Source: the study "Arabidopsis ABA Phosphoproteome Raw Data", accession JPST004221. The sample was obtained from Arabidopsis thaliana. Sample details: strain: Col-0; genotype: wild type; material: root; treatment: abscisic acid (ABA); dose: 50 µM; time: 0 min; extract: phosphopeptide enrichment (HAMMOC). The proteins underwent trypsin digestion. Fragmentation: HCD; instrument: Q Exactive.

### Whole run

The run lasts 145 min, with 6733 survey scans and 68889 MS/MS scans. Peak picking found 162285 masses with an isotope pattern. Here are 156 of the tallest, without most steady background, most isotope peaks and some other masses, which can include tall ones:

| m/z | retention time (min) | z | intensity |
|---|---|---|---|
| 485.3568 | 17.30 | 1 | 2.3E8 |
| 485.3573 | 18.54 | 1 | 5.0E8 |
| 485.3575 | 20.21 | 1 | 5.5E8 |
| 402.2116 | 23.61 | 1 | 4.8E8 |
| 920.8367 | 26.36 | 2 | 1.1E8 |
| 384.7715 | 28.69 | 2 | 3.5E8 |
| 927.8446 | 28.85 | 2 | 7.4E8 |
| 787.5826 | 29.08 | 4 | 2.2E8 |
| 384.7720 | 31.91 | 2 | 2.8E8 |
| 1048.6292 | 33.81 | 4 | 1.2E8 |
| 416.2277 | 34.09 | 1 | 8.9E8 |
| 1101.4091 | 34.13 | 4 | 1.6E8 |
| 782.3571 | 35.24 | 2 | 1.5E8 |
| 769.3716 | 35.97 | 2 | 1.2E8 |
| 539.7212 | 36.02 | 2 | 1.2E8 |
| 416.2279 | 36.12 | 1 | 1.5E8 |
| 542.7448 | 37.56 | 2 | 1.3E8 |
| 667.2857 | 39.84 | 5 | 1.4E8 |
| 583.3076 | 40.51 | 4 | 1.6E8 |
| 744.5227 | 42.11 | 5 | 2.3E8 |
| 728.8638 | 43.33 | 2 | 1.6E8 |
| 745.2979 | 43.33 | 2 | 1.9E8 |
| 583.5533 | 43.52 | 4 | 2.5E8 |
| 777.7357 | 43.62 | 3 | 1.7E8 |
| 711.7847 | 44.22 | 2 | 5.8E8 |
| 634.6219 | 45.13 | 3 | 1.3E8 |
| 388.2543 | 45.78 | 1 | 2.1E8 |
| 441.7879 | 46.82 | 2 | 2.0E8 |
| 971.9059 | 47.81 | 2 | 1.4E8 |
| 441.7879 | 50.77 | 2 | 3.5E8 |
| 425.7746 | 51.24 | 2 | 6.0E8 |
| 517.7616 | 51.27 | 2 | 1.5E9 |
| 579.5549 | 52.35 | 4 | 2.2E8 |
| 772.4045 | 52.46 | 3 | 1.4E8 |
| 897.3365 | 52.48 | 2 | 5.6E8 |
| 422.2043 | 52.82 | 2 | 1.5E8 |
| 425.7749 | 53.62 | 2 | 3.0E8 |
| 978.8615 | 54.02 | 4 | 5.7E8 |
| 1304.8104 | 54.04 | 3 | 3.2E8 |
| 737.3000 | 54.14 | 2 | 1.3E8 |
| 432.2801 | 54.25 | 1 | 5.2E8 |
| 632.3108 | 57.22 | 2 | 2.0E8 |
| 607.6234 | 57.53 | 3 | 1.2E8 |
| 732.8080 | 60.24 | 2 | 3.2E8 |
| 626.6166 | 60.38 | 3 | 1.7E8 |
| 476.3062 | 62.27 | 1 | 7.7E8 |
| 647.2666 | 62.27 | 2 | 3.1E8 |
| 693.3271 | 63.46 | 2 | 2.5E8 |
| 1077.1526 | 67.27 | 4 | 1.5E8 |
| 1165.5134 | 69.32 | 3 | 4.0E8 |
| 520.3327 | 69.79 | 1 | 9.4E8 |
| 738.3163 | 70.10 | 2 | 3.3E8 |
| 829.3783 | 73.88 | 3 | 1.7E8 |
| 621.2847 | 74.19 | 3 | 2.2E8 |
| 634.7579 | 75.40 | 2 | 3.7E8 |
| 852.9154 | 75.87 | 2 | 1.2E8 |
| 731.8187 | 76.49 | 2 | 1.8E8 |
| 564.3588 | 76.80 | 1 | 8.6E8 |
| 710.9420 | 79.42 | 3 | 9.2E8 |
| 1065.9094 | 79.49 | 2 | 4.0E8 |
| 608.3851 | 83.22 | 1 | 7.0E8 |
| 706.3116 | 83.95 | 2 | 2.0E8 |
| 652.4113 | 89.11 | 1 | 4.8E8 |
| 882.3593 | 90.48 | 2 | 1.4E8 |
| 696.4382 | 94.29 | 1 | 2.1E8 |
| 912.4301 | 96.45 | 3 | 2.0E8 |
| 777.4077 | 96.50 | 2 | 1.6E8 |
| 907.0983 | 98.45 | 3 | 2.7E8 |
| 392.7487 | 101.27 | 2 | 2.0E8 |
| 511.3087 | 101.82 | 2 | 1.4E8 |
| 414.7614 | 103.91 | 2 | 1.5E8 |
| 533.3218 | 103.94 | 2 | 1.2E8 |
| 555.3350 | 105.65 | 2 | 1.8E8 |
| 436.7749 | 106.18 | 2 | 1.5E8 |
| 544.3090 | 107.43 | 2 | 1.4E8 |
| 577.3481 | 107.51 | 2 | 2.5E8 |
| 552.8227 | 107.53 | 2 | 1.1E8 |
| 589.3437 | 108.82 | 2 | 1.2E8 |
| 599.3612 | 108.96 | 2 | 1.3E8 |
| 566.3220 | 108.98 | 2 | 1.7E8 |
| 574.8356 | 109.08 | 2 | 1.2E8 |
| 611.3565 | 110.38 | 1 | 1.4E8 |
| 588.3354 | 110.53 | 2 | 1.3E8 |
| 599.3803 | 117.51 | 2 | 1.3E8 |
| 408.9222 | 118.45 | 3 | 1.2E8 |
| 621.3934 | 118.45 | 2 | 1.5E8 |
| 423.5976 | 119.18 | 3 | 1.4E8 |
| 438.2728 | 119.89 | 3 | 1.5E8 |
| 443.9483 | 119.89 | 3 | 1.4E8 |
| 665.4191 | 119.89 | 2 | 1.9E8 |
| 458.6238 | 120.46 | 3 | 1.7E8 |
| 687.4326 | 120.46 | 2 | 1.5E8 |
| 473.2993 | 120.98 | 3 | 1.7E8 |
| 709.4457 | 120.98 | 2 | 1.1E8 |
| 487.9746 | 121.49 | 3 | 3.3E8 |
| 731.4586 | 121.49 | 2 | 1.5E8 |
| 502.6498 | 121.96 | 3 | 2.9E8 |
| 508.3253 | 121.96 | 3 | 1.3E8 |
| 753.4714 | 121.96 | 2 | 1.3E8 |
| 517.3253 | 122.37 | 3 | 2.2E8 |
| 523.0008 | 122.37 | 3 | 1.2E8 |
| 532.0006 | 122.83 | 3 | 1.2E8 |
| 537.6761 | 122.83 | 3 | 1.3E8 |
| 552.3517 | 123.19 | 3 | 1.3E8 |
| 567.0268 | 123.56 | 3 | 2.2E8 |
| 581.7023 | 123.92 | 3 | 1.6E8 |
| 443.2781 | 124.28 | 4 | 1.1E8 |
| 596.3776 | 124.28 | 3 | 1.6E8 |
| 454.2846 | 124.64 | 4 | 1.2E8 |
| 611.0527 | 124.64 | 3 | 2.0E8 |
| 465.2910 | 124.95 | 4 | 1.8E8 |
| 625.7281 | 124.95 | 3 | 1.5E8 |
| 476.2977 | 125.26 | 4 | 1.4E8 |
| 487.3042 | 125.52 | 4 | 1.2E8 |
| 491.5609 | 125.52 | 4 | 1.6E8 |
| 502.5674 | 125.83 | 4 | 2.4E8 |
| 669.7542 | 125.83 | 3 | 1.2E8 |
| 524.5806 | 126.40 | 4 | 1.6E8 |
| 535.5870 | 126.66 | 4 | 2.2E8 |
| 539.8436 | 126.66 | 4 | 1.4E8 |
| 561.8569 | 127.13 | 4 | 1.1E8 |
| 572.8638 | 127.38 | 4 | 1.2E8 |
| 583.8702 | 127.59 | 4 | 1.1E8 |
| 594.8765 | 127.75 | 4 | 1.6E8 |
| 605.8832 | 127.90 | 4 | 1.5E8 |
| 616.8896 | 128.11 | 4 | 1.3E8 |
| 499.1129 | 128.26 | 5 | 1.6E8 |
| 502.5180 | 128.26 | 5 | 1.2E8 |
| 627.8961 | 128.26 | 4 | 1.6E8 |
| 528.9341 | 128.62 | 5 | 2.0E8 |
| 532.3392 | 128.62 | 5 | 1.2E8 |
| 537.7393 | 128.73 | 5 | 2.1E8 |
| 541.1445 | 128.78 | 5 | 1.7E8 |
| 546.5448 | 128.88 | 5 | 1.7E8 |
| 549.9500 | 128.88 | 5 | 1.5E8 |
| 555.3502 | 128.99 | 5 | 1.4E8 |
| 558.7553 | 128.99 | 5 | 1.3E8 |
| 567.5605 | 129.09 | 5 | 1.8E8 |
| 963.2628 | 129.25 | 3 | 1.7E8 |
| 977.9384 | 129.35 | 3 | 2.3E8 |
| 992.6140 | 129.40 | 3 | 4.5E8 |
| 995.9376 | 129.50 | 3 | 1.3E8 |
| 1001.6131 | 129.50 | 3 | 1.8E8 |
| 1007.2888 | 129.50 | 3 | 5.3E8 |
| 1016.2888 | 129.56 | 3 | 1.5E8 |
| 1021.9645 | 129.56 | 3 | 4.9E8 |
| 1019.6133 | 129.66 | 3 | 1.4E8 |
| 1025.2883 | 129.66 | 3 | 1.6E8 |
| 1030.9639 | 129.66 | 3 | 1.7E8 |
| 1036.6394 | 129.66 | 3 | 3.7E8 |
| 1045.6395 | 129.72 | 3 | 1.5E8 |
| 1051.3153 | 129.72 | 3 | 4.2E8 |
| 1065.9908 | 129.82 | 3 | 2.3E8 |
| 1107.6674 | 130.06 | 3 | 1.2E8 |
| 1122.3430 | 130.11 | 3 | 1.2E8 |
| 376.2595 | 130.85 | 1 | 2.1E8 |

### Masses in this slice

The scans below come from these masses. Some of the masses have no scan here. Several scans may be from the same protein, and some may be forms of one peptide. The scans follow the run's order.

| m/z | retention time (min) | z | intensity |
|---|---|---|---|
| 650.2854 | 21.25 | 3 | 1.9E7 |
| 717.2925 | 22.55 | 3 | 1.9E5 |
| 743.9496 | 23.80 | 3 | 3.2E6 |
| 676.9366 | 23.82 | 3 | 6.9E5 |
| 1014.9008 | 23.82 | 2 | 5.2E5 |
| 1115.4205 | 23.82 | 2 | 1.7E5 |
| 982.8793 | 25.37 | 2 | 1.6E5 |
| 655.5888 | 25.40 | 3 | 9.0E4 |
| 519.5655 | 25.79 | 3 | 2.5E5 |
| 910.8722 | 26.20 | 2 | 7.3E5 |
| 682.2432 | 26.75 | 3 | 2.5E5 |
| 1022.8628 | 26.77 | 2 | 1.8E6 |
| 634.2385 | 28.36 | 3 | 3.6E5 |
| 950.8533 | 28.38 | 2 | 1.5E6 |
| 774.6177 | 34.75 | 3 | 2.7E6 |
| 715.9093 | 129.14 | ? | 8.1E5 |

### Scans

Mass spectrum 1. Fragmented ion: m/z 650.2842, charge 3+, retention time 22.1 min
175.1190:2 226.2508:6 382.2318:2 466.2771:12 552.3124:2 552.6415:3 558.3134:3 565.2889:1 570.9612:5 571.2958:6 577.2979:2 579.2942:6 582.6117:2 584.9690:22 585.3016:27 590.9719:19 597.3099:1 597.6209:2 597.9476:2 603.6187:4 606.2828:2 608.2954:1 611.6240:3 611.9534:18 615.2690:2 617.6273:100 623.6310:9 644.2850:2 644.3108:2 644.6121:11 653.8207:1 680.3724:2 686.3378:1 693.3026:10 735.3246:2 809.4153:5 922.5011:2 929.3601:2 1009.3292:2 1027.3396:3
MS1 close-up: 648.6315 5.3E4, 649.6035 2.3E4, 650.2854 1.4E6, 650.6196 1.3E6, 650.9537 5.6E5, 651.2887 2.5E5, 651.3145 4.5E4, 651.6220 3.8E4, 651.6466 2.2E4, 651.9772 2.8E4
Identified fragments: [(680.3724, "y5"), (809.4153, "y6"), (922.5011, "y7"), (1027.3396, "b9"), (929.3601, "b9-H3PO4"), (1009.3292, "b9-H2O"), (617.6273, "precursor-H3PO4+++"), (644.2850, "precursor-H2O+++"), (644.6121, "precursor-NH3+++")]
Peptide candidates: {"AARDS[Phospho]DDSEIEYQNKK": 0.45, "AARDSDDS[Phospho]EIEYQNKK": 0.15}
The doubt is over which residue is modified.
Protein: Pre-mRNA-splicing factor (At3g49601, B3H6J5), if the peptide is right

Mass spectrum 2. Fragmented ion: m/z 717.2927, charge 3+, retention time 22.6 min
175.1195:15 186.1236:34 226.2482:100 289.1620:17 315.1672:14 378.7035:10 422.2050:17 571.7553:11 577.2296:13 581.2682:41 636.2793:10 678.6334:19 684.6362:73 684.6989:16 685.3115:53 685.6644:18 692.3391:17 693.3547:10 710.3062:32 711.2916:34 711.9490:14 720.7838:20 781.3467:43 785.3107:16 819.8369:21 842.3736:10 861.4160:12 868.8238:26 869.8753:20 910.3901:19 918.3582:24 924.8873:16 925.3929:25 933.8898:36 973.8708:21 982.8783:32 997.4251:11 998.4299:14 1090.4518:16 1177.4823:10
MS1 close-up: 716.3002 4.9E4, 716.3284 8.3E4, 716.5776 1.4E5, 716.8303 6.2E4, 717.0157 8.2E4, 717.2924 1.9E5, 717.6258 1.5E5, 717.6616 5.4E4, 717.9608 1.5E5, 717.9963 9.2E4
Identified fragments: [(175.1195, "y1"), (289.1620, "y2"), (581.2682, "y4"), (710.3062, "y5"), (781.3467, "y6"), (910.3901, "y7"), (997.4251, "y8"), (868.8238, "y14++"), (918.3582, "y15++"), (982.8783, "y16++"), (186.1236, "b2"), (315.1672, "b3"), (378.7035, "b7++"), (577.2296, "b10++"), (720.7838, "b13++"), (785.3107, "b14++"), (819.8369, "y14-H3PO4++"), (933.8898, "y16-H3PO4++"), (973.8708, "y16-H2O++"), (571.7553, "b11-H3PO4++"), (636.2793, "b12-H3PO4++"), (684.6362, "precursor-H3PO4+++"), (711.2916, "precursor-H2O+++"), (998.4299, "y8 iso1")]
Peptide candidates: {"GKEVARDS[Phospho]DDSEAEYENR": 0.98}
Protein: Pre-mRNA-splicing factor (At3g49601, B3H6J5)

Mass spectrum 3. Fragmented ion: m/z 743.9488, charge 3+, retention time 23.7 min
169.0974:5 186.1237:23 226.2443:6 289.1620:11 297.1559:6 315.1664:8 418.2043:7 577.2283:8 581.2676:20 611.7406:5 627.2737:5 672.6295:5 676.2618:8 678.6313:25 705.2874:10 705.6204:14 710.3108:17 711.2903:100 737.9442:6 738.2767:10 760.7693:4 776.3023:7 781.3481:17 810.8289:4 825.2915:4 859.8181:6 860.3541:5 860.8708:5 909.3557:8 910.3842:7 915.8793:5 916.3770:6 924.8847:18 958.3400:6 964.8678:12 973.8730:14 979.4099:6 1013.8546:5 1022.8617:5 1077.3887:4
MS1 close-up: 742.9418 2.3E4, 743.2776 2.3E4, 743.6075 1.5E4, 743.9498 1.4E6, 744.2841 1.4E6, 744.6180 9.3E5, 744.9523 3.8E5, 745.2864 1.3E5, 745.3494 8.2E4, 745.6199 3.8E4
Compared with scan 2, the neutral mass is about 79.97 Da heavier. Recurring here: scan 2's b2, b3, b10++, y2, y4, y5, y6 and y7. Moved by the same mass, divided by the ion's charge: that scan's b13++ to 760.7693, b14++ to 825.2915, y8 to 1077.3887, y15++ to 958.3400, y16++ to 1022.8617.
Identified fragments: [(289.1620, "y2"), (418.2043, "y3"), (581.2676, "y4"), (710.3108, "y5"), (781.3481, "y6"), (910.3842, "y7"), (1077.3887, "y8"), (958.3400, "y15++"), (1022.8617, "y16++"), (186.1237, "b2"), (315.1664, "b3"), (577.2283, "b10++"), (760.7693, "b13++"), (825.2915, "b14++"), (979.4099, "y8-H3PO4"), (859.8181, "y14-H3PO4++"), (909.3557, "y15-H3PO4++"), (973.8730, "y16-H3PO4++"), (1013.8546, "y16-H2O++"), (169.0974, "b2-NH3"), (297.1559, "b3-H2O"), (611.7406, "b11-H3PO4++"), (676.2618, "b12-H3PO4++"), (776.3023, "b14-H3PO4++"), (711.2903, "precursor-H3PO4+++"), (737.9442, "precursor-H2O+++"), (738.2767, "precursor-NH3+++")]
Peptide candidates: {"GKEVARDS[Phospho]DDS[Phospho]EAEYENR": 0.99}
Protein: Pre-mRNA-splicing factor (At3g49601, B3H6J5)

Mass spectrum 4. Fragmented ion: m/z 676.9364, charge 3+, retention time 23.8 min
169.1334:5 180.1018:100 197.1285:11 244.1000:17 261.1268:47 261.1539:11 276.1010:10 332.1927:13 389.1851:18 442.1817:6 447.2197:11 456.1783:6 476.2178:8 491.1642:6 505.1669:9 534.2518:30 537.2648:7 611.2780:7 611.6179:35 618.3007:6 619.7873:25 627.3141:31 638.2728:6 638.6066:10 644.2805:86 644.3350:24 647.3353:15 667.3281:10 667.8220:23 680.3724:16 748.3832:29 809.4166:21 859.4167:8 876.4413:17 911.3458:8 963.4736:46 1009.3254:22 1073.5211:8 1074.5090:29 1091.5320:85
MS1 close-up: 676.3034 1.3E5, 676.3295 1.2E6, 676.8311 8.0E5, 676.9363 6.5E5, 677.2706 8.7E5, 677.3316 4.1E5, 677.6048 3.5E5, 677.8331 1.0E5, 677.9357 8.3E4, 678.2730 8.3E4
Identified fragments: [(680.3724, "y5"), (809.4166, "y6"), (618.3007, "y10-H3PO4++"), (1009.3254, "b9-H3PO4"), (505.1669, "b9-H3PO4++"), (644.2805, "precursor-H3PO4+++")]
Peptide candidates: {"AARDS[Phospho]DDS[Phospho]EIEYQNKK": 0.90}
Protein: Pre-mRNA-splicing factor (At3g49601, B3H6J5)
Probably mixed in: IM[Oxidation]QSQTLSDANK (2+, m/z 676.33): b2 261.1268, y2 261.1539, y3 332.1927, b3 389.1851, y4 447.2197, b4 476.2178, y5 534.2518, y6 647.3353, y7 748.3832, y8 876.4413, y9 963.4736, y10 1091.5320

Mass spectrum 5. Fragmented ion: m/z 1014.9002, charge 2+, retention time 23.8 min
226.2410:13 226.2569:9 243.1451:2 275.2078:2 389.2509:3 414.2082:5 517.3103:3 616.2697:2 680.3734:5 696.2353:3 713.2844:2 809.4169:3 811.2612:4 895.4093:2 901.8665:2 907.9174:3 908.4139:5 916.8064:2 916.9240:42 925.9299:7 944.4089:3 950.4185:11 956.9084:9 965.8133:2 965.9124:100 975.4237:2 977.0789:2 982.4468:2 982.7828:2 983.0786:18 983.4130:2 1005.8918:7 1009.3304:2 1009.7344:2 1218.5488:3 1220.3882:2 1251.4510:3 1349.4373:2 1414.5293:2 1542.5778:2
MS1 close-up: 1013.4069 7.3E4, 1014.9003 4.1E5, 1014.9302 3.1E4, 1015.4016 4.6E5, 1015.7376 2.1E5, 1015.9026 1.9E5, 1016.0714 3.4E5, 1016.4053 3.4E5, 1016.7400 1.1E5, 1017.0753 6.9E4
Identified fragments: [(275.2078, "y2"), (389.2509, "y3"), (517.3103, "y4"), (680.3734, "y5"), (809.4169, "y6"), (1218.5488, "y9"), (414.2082, "b4"), (696.2353, "b6"), (811.2612, "b7"), (1220.3882, "b10"), (1349.4373, "b11"), (713.2844, "b7-H3PO4"), (1009.3304, "b9-H3PO4"), (1251.4510, "b11-H3PO4"), (1414.5293, "b12-H3PO4"), (1542.5778, "b13-H3PO4"), (965.9124, "precursor-H3PO4++"), (1005.8918, "precursor-H2O++"), (243.1451, "NK internal")]
Peptide candidates: {"AARDS[Phospho]DDS[Phospho]EIEYQNKK": 0.99}
Protein: Pre-mRNA-splicing factor (At3g49601, B3H6J5)

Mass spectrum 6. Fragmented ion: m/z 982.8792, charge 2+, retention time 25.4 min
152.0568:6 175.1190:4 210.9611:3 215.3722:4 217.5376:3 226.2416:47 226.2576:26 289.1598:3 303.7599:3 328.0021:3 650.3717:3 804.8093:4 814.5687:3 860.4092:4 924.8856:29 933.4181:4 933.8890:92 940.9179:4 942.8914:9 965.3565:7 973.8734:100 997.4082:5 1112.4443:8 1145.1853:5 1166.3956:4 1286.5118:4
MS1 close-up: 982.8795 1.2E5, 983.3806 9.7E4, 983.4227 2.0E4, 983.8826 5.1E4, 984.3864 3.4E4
Relative to scan 2, this peptide measures about 185.11 Da lighter. The peaks in common include that scan's y1, y2 and y8.
Identified fragments: [(175.1190, "y1"), (289.1598, "y2"), (997.4082, "y8"), (1112.4443, "y9"), (1166.3956, "b10-H2O"), (1286.5118, "b12-H3PO4"), (933.8890, "precursor-H3PO4++"), (973.8734, "precursor-H2O++")]
Peptide candidates: {"EVARDS[Phospho]DDSEAEYENR": 0.90}
Protein: Pre-mRNA-splicing factor (At3g49601, B3H6J5)

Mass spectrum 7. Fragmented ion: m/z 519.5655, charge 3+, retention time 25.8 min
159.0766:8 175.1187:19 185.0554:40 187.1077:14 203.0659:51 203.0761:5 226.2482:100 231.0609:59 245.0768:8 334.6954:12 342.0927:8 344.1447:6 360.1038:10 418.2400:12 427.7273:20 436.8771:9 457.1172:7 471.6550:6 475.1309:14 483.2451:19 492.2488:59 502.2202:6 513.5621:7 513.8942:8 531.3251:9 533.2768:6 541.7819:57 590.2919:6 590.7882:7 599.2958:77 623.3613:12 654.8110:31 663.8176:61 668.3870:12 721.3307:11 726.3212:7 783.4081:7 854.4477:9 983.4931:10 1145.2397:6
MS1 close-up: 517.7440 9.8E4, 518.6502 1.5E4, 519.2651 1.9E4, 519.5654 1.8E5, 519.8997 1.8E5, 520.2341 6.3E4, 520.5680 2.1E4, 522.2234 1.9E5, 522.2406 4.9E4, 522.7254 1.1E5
Identified fragments: [(175.1187, "y1"), (418.2400, "y3"), (531.3251, "y4"), (668.3870, "y5"), (334.6954, "y5++"), (783.4081, "y6"), (854.4477, "y7"), (427.7273, "y7++"), (983.4931, "y8"), (492.2488, "y8++"), (541.7819, "y9++"), (599.2958, "y10++"), (663.8176, "y11++"), (721.3307, "y12++"), (231.0609, "b2"), (360.1038, "b3"), (475.1309, "b4"), (483.2451, "y8-H2O++"), (590.2919, "y10-H2O++"), (590.7882, "y10-NH3++"), (654.8110, "y11-H2O++"), (342.0927, "b3-H2O"), (457.1172, "b4-H2O"), (203.0659, "a2"), (513.5621, "precursor-H2O+++"), (513.8942, "precursor-NH3+++"), (245.0768, "DE internal"), (344.1447, "EDV internal")]
Peptide candidates: {"DDEDVEADHLKDR": 0.99}
Protein: Pre-mRNA-splicing factor (At3g49601, B3H6J5)

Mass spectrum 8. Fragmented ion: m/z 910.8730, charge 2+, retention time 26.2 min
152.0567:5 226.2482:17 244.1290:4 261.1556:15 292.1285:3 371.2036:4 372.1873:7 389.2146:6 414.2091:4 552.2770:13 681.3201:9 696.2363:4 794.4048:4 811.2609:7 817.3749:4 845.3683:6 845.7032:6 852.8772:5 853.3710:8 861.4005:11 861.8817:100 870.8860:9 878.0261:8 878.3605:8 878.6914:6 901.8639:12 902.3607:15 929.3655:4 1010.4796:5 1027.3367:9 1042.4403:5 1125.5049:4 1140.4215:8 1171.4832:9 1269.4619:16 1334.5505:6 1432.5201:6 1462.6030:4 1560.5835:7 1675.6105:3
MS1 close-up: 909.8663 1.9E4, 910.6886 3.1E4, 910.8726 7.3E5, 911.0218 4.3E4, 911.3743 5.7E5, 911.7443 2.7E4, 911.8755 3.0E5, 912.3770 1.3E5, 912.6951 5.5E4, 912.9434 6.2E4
Against scan 5, the neutral mass is about 208.05 Da lighter. The peaks in common include scan 5's b4, b6 and b7. Shifted by that mass: scan 5's y9 to 1010.4796 (y8 here).
Identified fragments: [(261.1556, "y2"), (389.2146, "y3"), (552.2770, "y4"), (681.3201, "y5"), (794.4048, "y6"), (1010.4796, "y8"), (1125.5049, "y9"), (414.2091, "b4"), (696.2363, "b6"), (811.2609, "b7"), (1027.3367, "b9"), (1140.4215, "b10"), (1269.4619, "b11"), (1432.5201, "b12"), (1560.5835, "b13"), (244.1290, "y2-NH3"), (371.2036, "y3-H2O"), (372.1873, "y3-NH3"), (929.3655, "b9-H3PO4"), (1042.4403, "b10-H3PO4"), (1171.4832, "b11-H3PO4"), (1334.5505, "b12-H3PO4"), (1462.6030, "b13-H3PO4"), (861.8817, "precursor-H3PO4++"), (901.8639, "precursor-H2O++"), (902.3607, "precursor-NH3++"), (292.1285, "YQ internal")]
Peptide candidates: {"AARDS[Phospho]DDSEIEYQNK": 0.99}
Protein: Pre-mRNA-splicing factor (At3g49601, B3H6J5)

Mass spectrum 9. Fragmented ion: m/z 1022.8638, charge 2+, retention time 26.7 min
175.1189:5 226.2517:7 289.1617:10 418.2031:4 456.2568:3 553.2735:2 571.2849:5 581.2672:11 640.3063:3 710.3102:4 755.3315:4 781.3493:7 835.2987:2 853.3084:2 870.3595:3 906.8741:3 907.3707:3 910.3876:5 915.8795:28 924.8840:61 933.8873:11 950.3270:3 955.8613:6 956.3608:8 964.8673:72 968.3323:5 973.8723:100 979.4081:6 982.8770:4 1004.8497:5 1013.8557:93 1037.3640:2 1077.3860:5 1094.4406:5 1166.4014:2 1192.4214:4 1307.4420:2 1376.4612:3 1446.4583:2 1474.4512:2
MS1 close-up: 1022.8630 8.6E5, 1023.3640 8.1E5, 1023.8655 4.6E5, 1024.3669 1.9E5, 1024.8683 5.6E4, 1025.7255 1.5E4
Relative to scan 6, the neutral mass is about 79.97 Da heavier. Shared peaks include that scan's y1 and y2. Shifted by that mass: scan 6's y8 to 1077.3860, y9 to 1192.4214.
Identified fragments: [(175.1189, "y1"), (289.1617, "y2"), (418.2031, "y3"), (581.2672, "y4"), (710.3102, "y5"), (781.3493, "y6"), (910.3876, "y7"), (1077.3860, "y8"), (1192.4214, "y9"), (1307.4420, "y10"), (1474.4512, "y11"), (456.2568, "b4"), (571.2849, "b5"), (853.3084, "b7"), (968.3323, "b8"), (979.4081, "y8-H3PO4"), (1094.4406, "y9-H3PO4"), (1376.4612, "y11-H3PO4"), (553.2735, "b5-H2O"), (640.3063, "b6-H3PO4"), (755.3315, "b7-H3PO4"), (835.2987, "b7-H2O"), (870.3595, "b8-H3PO4"), (950.3270, "b8-H2O"), (1037.3640, "b9-H3PO4"), (1166.4014, "b10-H3PO4"), (1446.4583, "b12-H2O"), (973.8723, "precursor-H3PO4++"), (1013.8557, "precursor-H2O++")]
Peptide candidates: {"EVARDS[Phospho]DDS[Phospho]EAEYENR": 0.99}
Protein: Pre-mRNA-splicing factor (At3g49601, B3H6J5)

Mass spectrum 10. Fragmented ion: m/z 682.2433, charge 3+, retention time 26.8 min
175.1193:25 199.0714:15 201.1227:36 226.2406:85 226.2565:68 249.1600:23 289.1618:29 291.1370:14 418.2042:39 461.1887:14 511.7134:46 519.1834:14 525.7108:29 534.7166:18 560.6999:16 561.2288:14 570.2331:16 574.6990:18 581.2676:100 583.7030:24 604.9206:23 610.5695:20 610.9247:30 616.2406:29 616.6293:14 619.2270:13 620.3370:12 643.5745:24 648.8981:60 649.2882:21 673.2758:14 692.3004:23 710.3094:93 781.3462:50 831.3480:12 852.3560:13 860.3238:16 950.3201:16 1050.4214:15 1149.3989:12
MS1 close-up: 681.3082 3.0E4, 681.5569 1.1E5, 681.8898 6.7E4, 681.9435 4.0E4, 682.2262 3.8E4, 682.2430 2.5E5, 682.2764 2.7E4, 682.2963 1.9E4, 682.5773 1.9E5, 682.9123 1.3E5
Same neutral mass as scan 9, in a different charge state and at about the same time. Shared peaks include that scan's y1, y2, y3, y4, y5 and y6.
Identified fragments: [(175.1193, "y1"), (289.1618, "y2"), (418.2042, "y3"), (581.2676, "y4"), (291.1370, "y4++"), (710.3094, "y5"), (781.3462, "y6"), (692.3004, "y5-H2O"), (950.3201, "b8-H2O"), (519.1834, "b9-H3PO4++"), (583.7030, "b10-H3PO4++"), (619.2270, "b11-H3PO4++"), (201.1227, "a2")]
Peptide candidates: {"EVARDS[Phospho]DDS[Phospho]EAEYENR": 0.90}
Protein: Pre-mRNA-splicing factor (At3g49601, B3H6J5)

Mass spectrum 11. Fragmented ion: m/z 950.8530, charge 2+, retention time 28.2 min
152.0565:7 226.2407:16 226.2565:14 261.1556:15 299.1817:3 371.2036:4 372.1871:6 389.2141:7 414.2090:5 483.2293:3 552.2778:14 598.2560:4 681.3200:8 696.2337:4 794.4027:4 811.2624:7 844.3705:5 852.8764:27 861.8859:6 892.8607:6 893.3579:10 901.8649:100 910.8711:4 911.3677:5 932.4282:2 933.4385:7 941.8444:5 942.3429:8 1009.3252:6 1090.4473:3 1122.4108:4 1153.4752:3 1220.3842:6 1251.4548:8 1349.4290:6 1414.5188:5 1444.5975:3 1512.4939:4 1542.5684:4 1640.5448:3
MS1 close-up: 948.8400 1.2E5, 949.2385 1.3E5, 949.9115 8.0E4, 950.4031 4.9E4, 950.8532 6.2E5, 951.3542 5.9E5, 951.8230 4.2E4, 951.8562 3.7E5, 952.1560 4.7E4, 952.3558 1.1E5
Against scan 8, the neutral mass is about 79.96 Da heavier. Shared peaks include scan 8's b4, b6, b7, y2, y3, y4, y5 and y6. Moved by the same mass: that scan's b10 to 1220.3842, b11 to 1349.4290, b12 to 1512.4939, b13 to 1640.5448, y8 to 1090.4473.
Identified fragments: [(261.1556, "y2"), (389.2141, "y3"), (552.2778, "y4"), (681.3200, "y5"), (794.4027, "y6"), (1090.4473, "y8"), (299.1817, "b3"), (414.2090, "b4"), (696.2337, "b6"), (811.2624, "b7"), (1220.3842, "b10"), (1349.4290, "b11"), (1512.4939, "b12"), (1640.5448, "b13"), (371.2036, "y3-H2O"), (372.1871, "y3-NH3"), (483.2293, "b5-H3PO4"), (598.2560, "b6-H3PO4"), (1009.3252, "b9-H3PO4"), (1122.4108, "b10-H3PO4"), (1251.4548, "b11-H3PO4"), (1414.5188, "b12-H3PO4"), (1542.5684, "b13-H3PO4"), (901.8649, "precursor-H3PO4++"), (941.8444, "precursor-H2O++"), (942.3429, "precursor-NH3++")]
Peptide candidates: {"AARDS[Phospho]DDS[Phospho]EIEYQNK": 0.99}
Protein: Pre-mRNA-splicing factor (At3g49601, B3H6J5)

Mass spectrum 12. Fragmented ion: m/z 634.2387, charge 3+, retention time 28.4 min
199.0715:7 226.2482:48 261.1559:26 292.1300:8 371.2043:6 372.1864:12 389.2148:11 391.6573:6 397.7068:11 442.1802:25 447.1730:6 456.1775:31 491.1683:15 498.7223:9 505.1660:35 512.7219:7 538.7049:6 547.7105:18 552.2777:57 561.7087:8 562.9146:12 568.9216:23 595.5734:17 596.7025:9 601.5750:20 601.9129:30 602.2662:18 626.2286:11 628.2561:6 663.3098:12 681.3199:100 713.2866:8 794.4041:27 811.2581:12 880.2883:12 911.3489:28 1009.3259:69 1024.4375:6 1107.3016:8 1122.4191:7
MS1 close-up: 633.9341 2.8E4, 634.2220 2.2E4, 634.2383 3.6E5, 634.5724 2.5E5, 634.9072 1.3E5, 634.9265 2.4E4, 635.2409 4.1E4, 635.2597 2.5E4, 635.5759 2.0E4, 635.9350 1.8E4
Same neutral mass as scan 11, at another charge and at about the same time. Recurring here: that scan's b7, y2, y3, y4, y5 and y6.
Identified fragments: [(261.1559, "y2"), (389.2148, "y3"), (552.2777, "y4"), (681.3199, "y5"), (794.4041, "y6"), (397.7068, "y6++"), (811.2581, "b7"), (1107.3016, "b9"), (371.2043, "y3-H2O"), (372.1864, "y3-NH3"), (663.3098, "y5-H2O"), (713.2866, "b7-H3PO4"), (880.2883, "b8-H3PO4"), (1009.3259, "b9-H3PO4"), (505.1660, "b9-H3PO4++"), (1122.4191, "b10-H3PO4"), (561.7087, "b10-H3PO4++"), (626.2286, "b11-H3PO4++"), (601.5750, "precursor-H3PO4+++"), (292.1300, "YQ internal"), (601.9129, "precursor-H3PO4+++ iso1")]
Peptide candidates: {"AARDS[Phospho]DDS[Phospho]EIEYQNK": 0.99}
Protein: Pre-mRNA-splicing factor (At3g49601, B3H6J5)

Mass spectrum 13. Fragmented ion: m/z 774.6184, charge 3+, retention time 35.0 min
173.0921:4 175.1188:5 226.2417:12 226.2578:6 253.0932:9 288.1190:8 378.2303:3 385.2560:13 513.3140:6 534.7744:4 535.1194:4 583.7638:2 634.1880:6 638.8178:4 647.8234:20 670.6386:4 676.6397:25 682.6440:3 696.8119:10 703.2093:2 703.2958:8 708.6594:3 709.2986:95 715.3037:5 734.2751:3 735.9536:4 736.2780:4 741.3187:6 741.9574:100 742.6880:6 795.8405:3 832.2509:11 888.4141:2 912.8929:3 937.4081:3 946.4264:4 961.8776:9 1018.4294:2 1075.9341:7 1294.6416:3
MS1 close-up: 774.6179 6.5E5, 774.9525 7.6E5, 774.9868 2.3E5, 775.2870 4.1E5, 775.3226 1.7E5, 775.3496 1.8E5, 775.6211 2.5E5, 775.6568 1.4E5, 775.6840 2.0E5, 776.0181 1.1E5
Identified fragments: [(175.1188, "y1"), (385.2560, "y3"), (513.3140, "y4"), (378.2303, "y6++"), (583.7638, "y9++"), (696.8119, "y11++"), (253.0932, "b2"), (535.1194, "b4"), (634.1880, "b5"), (534.7744, "y9-H3PO4++"), (1294.6416, "y11-H3PO4"), (647.8234, "y11-H3PO4++"), (795.8405, "y13-H3PO4++"), (703.2093, "b6-H3PO4"), (832.2509, "b7-H3PO4"), (741.9574, "precursor-H3PO4+++")]
Peptide candidates: {"HDS[Phospho]DVS[Phospho]EPES[Phospho]EDNKQPLR": 0.98}
Protein: Pre-mRNA-splicing factor (At3g49601, B3H6J5)

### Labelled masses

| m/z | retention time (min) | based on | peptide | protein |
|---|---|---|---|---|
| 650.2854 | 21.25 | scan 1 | AARDS[Phospho]DDSEIEYQNKK (only a guess) | Pre-mRNA-splicing factor (B3H6J5), if the peptide is right |
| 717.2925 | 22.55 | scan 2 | GKEVARDS[Phospho]DDSEAEYENR | Pre-mRNA-splicing factor (B3H6J5) |
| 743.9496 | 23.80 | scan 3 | GKEVARDS[Phospho]DDS[Phospho]EAEYENR | Pre-mRNA-splicing factor (B3H6J5) |
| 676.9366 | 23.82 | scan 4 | AARDS[Phospho]DDS[Phospho]EIEYQNKK | Pre-mRNA-splicing factor (B3H6J5) |
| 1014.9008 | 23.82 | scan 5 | AARDS[Phospho]DDS[Phospho]EIEYQNKK | Pre-mRNA-splicing factor (B3H6J5) |
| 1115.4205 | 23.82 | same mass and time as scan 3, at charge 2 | GKEVARDS[Phospho]DDS[Phospho]EAEYENR | Pre-mRNA-splicing factor (B3H6J5) |
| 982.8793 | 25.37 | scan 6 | EVARDS[Phospho]DDSEAEYENR | Pre-mRNA-splicing factor (B3H6J5) |
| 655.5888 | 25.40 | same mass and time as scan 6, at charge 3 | EVARDS[Phospho]DDSEAEYENR | Pre-mRNA-splicing factor (B3H6J5) |
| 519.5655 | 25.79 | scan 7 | DDEDVEADHLKDR | Pre-mRNA-splicing factor (B3H6J5) |
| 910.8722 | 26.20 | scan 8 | AARDS[Phospho]DDSEIEYQNK | Pre-mRNA-splicing factor (B3H6J5) |
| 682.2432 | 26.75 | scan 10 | EVARDS[Phospho]DDS[Phospho]EAEYENR | Pre-mRNA-splicing factor (B3H6J5) |
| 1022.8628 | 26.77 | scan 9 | EVARDS[Phospho]DDS[Phospho]EAEYENR | Pre-mRNA-splicing factor (B3H6J5) |
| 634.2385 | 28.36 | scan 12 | AARDS[Phospho]DDS[Phospho]EIEYQNK | Pre-mRNA-splicing factor (B3H6J5) |
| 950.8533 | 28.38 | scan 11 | AARDS[Phospho]DDS[Phospho]EIEYQNK | Pre-mRNA-splicing factor (B3H6J5) |
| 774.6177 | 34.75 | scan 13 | HDS[Phospho]DVS[Phospho]EPES[Phospho]EDNKQPLR | Pre-mRNA-splicing factor (B3H6J5) |
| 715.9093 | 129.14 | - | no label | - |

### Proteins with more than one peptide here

- Scans 2, 3, 4, 5, 6, 7, 8, 9, 10, 11, 12 and 13: 6 peptides of Pre-mRNA-splicing factor (At3g49601, B3H6J5). These scans cover residues 339-356, 371-383, 391-406 and 443-460 of its 591 residues. Scan 1 may belong here too.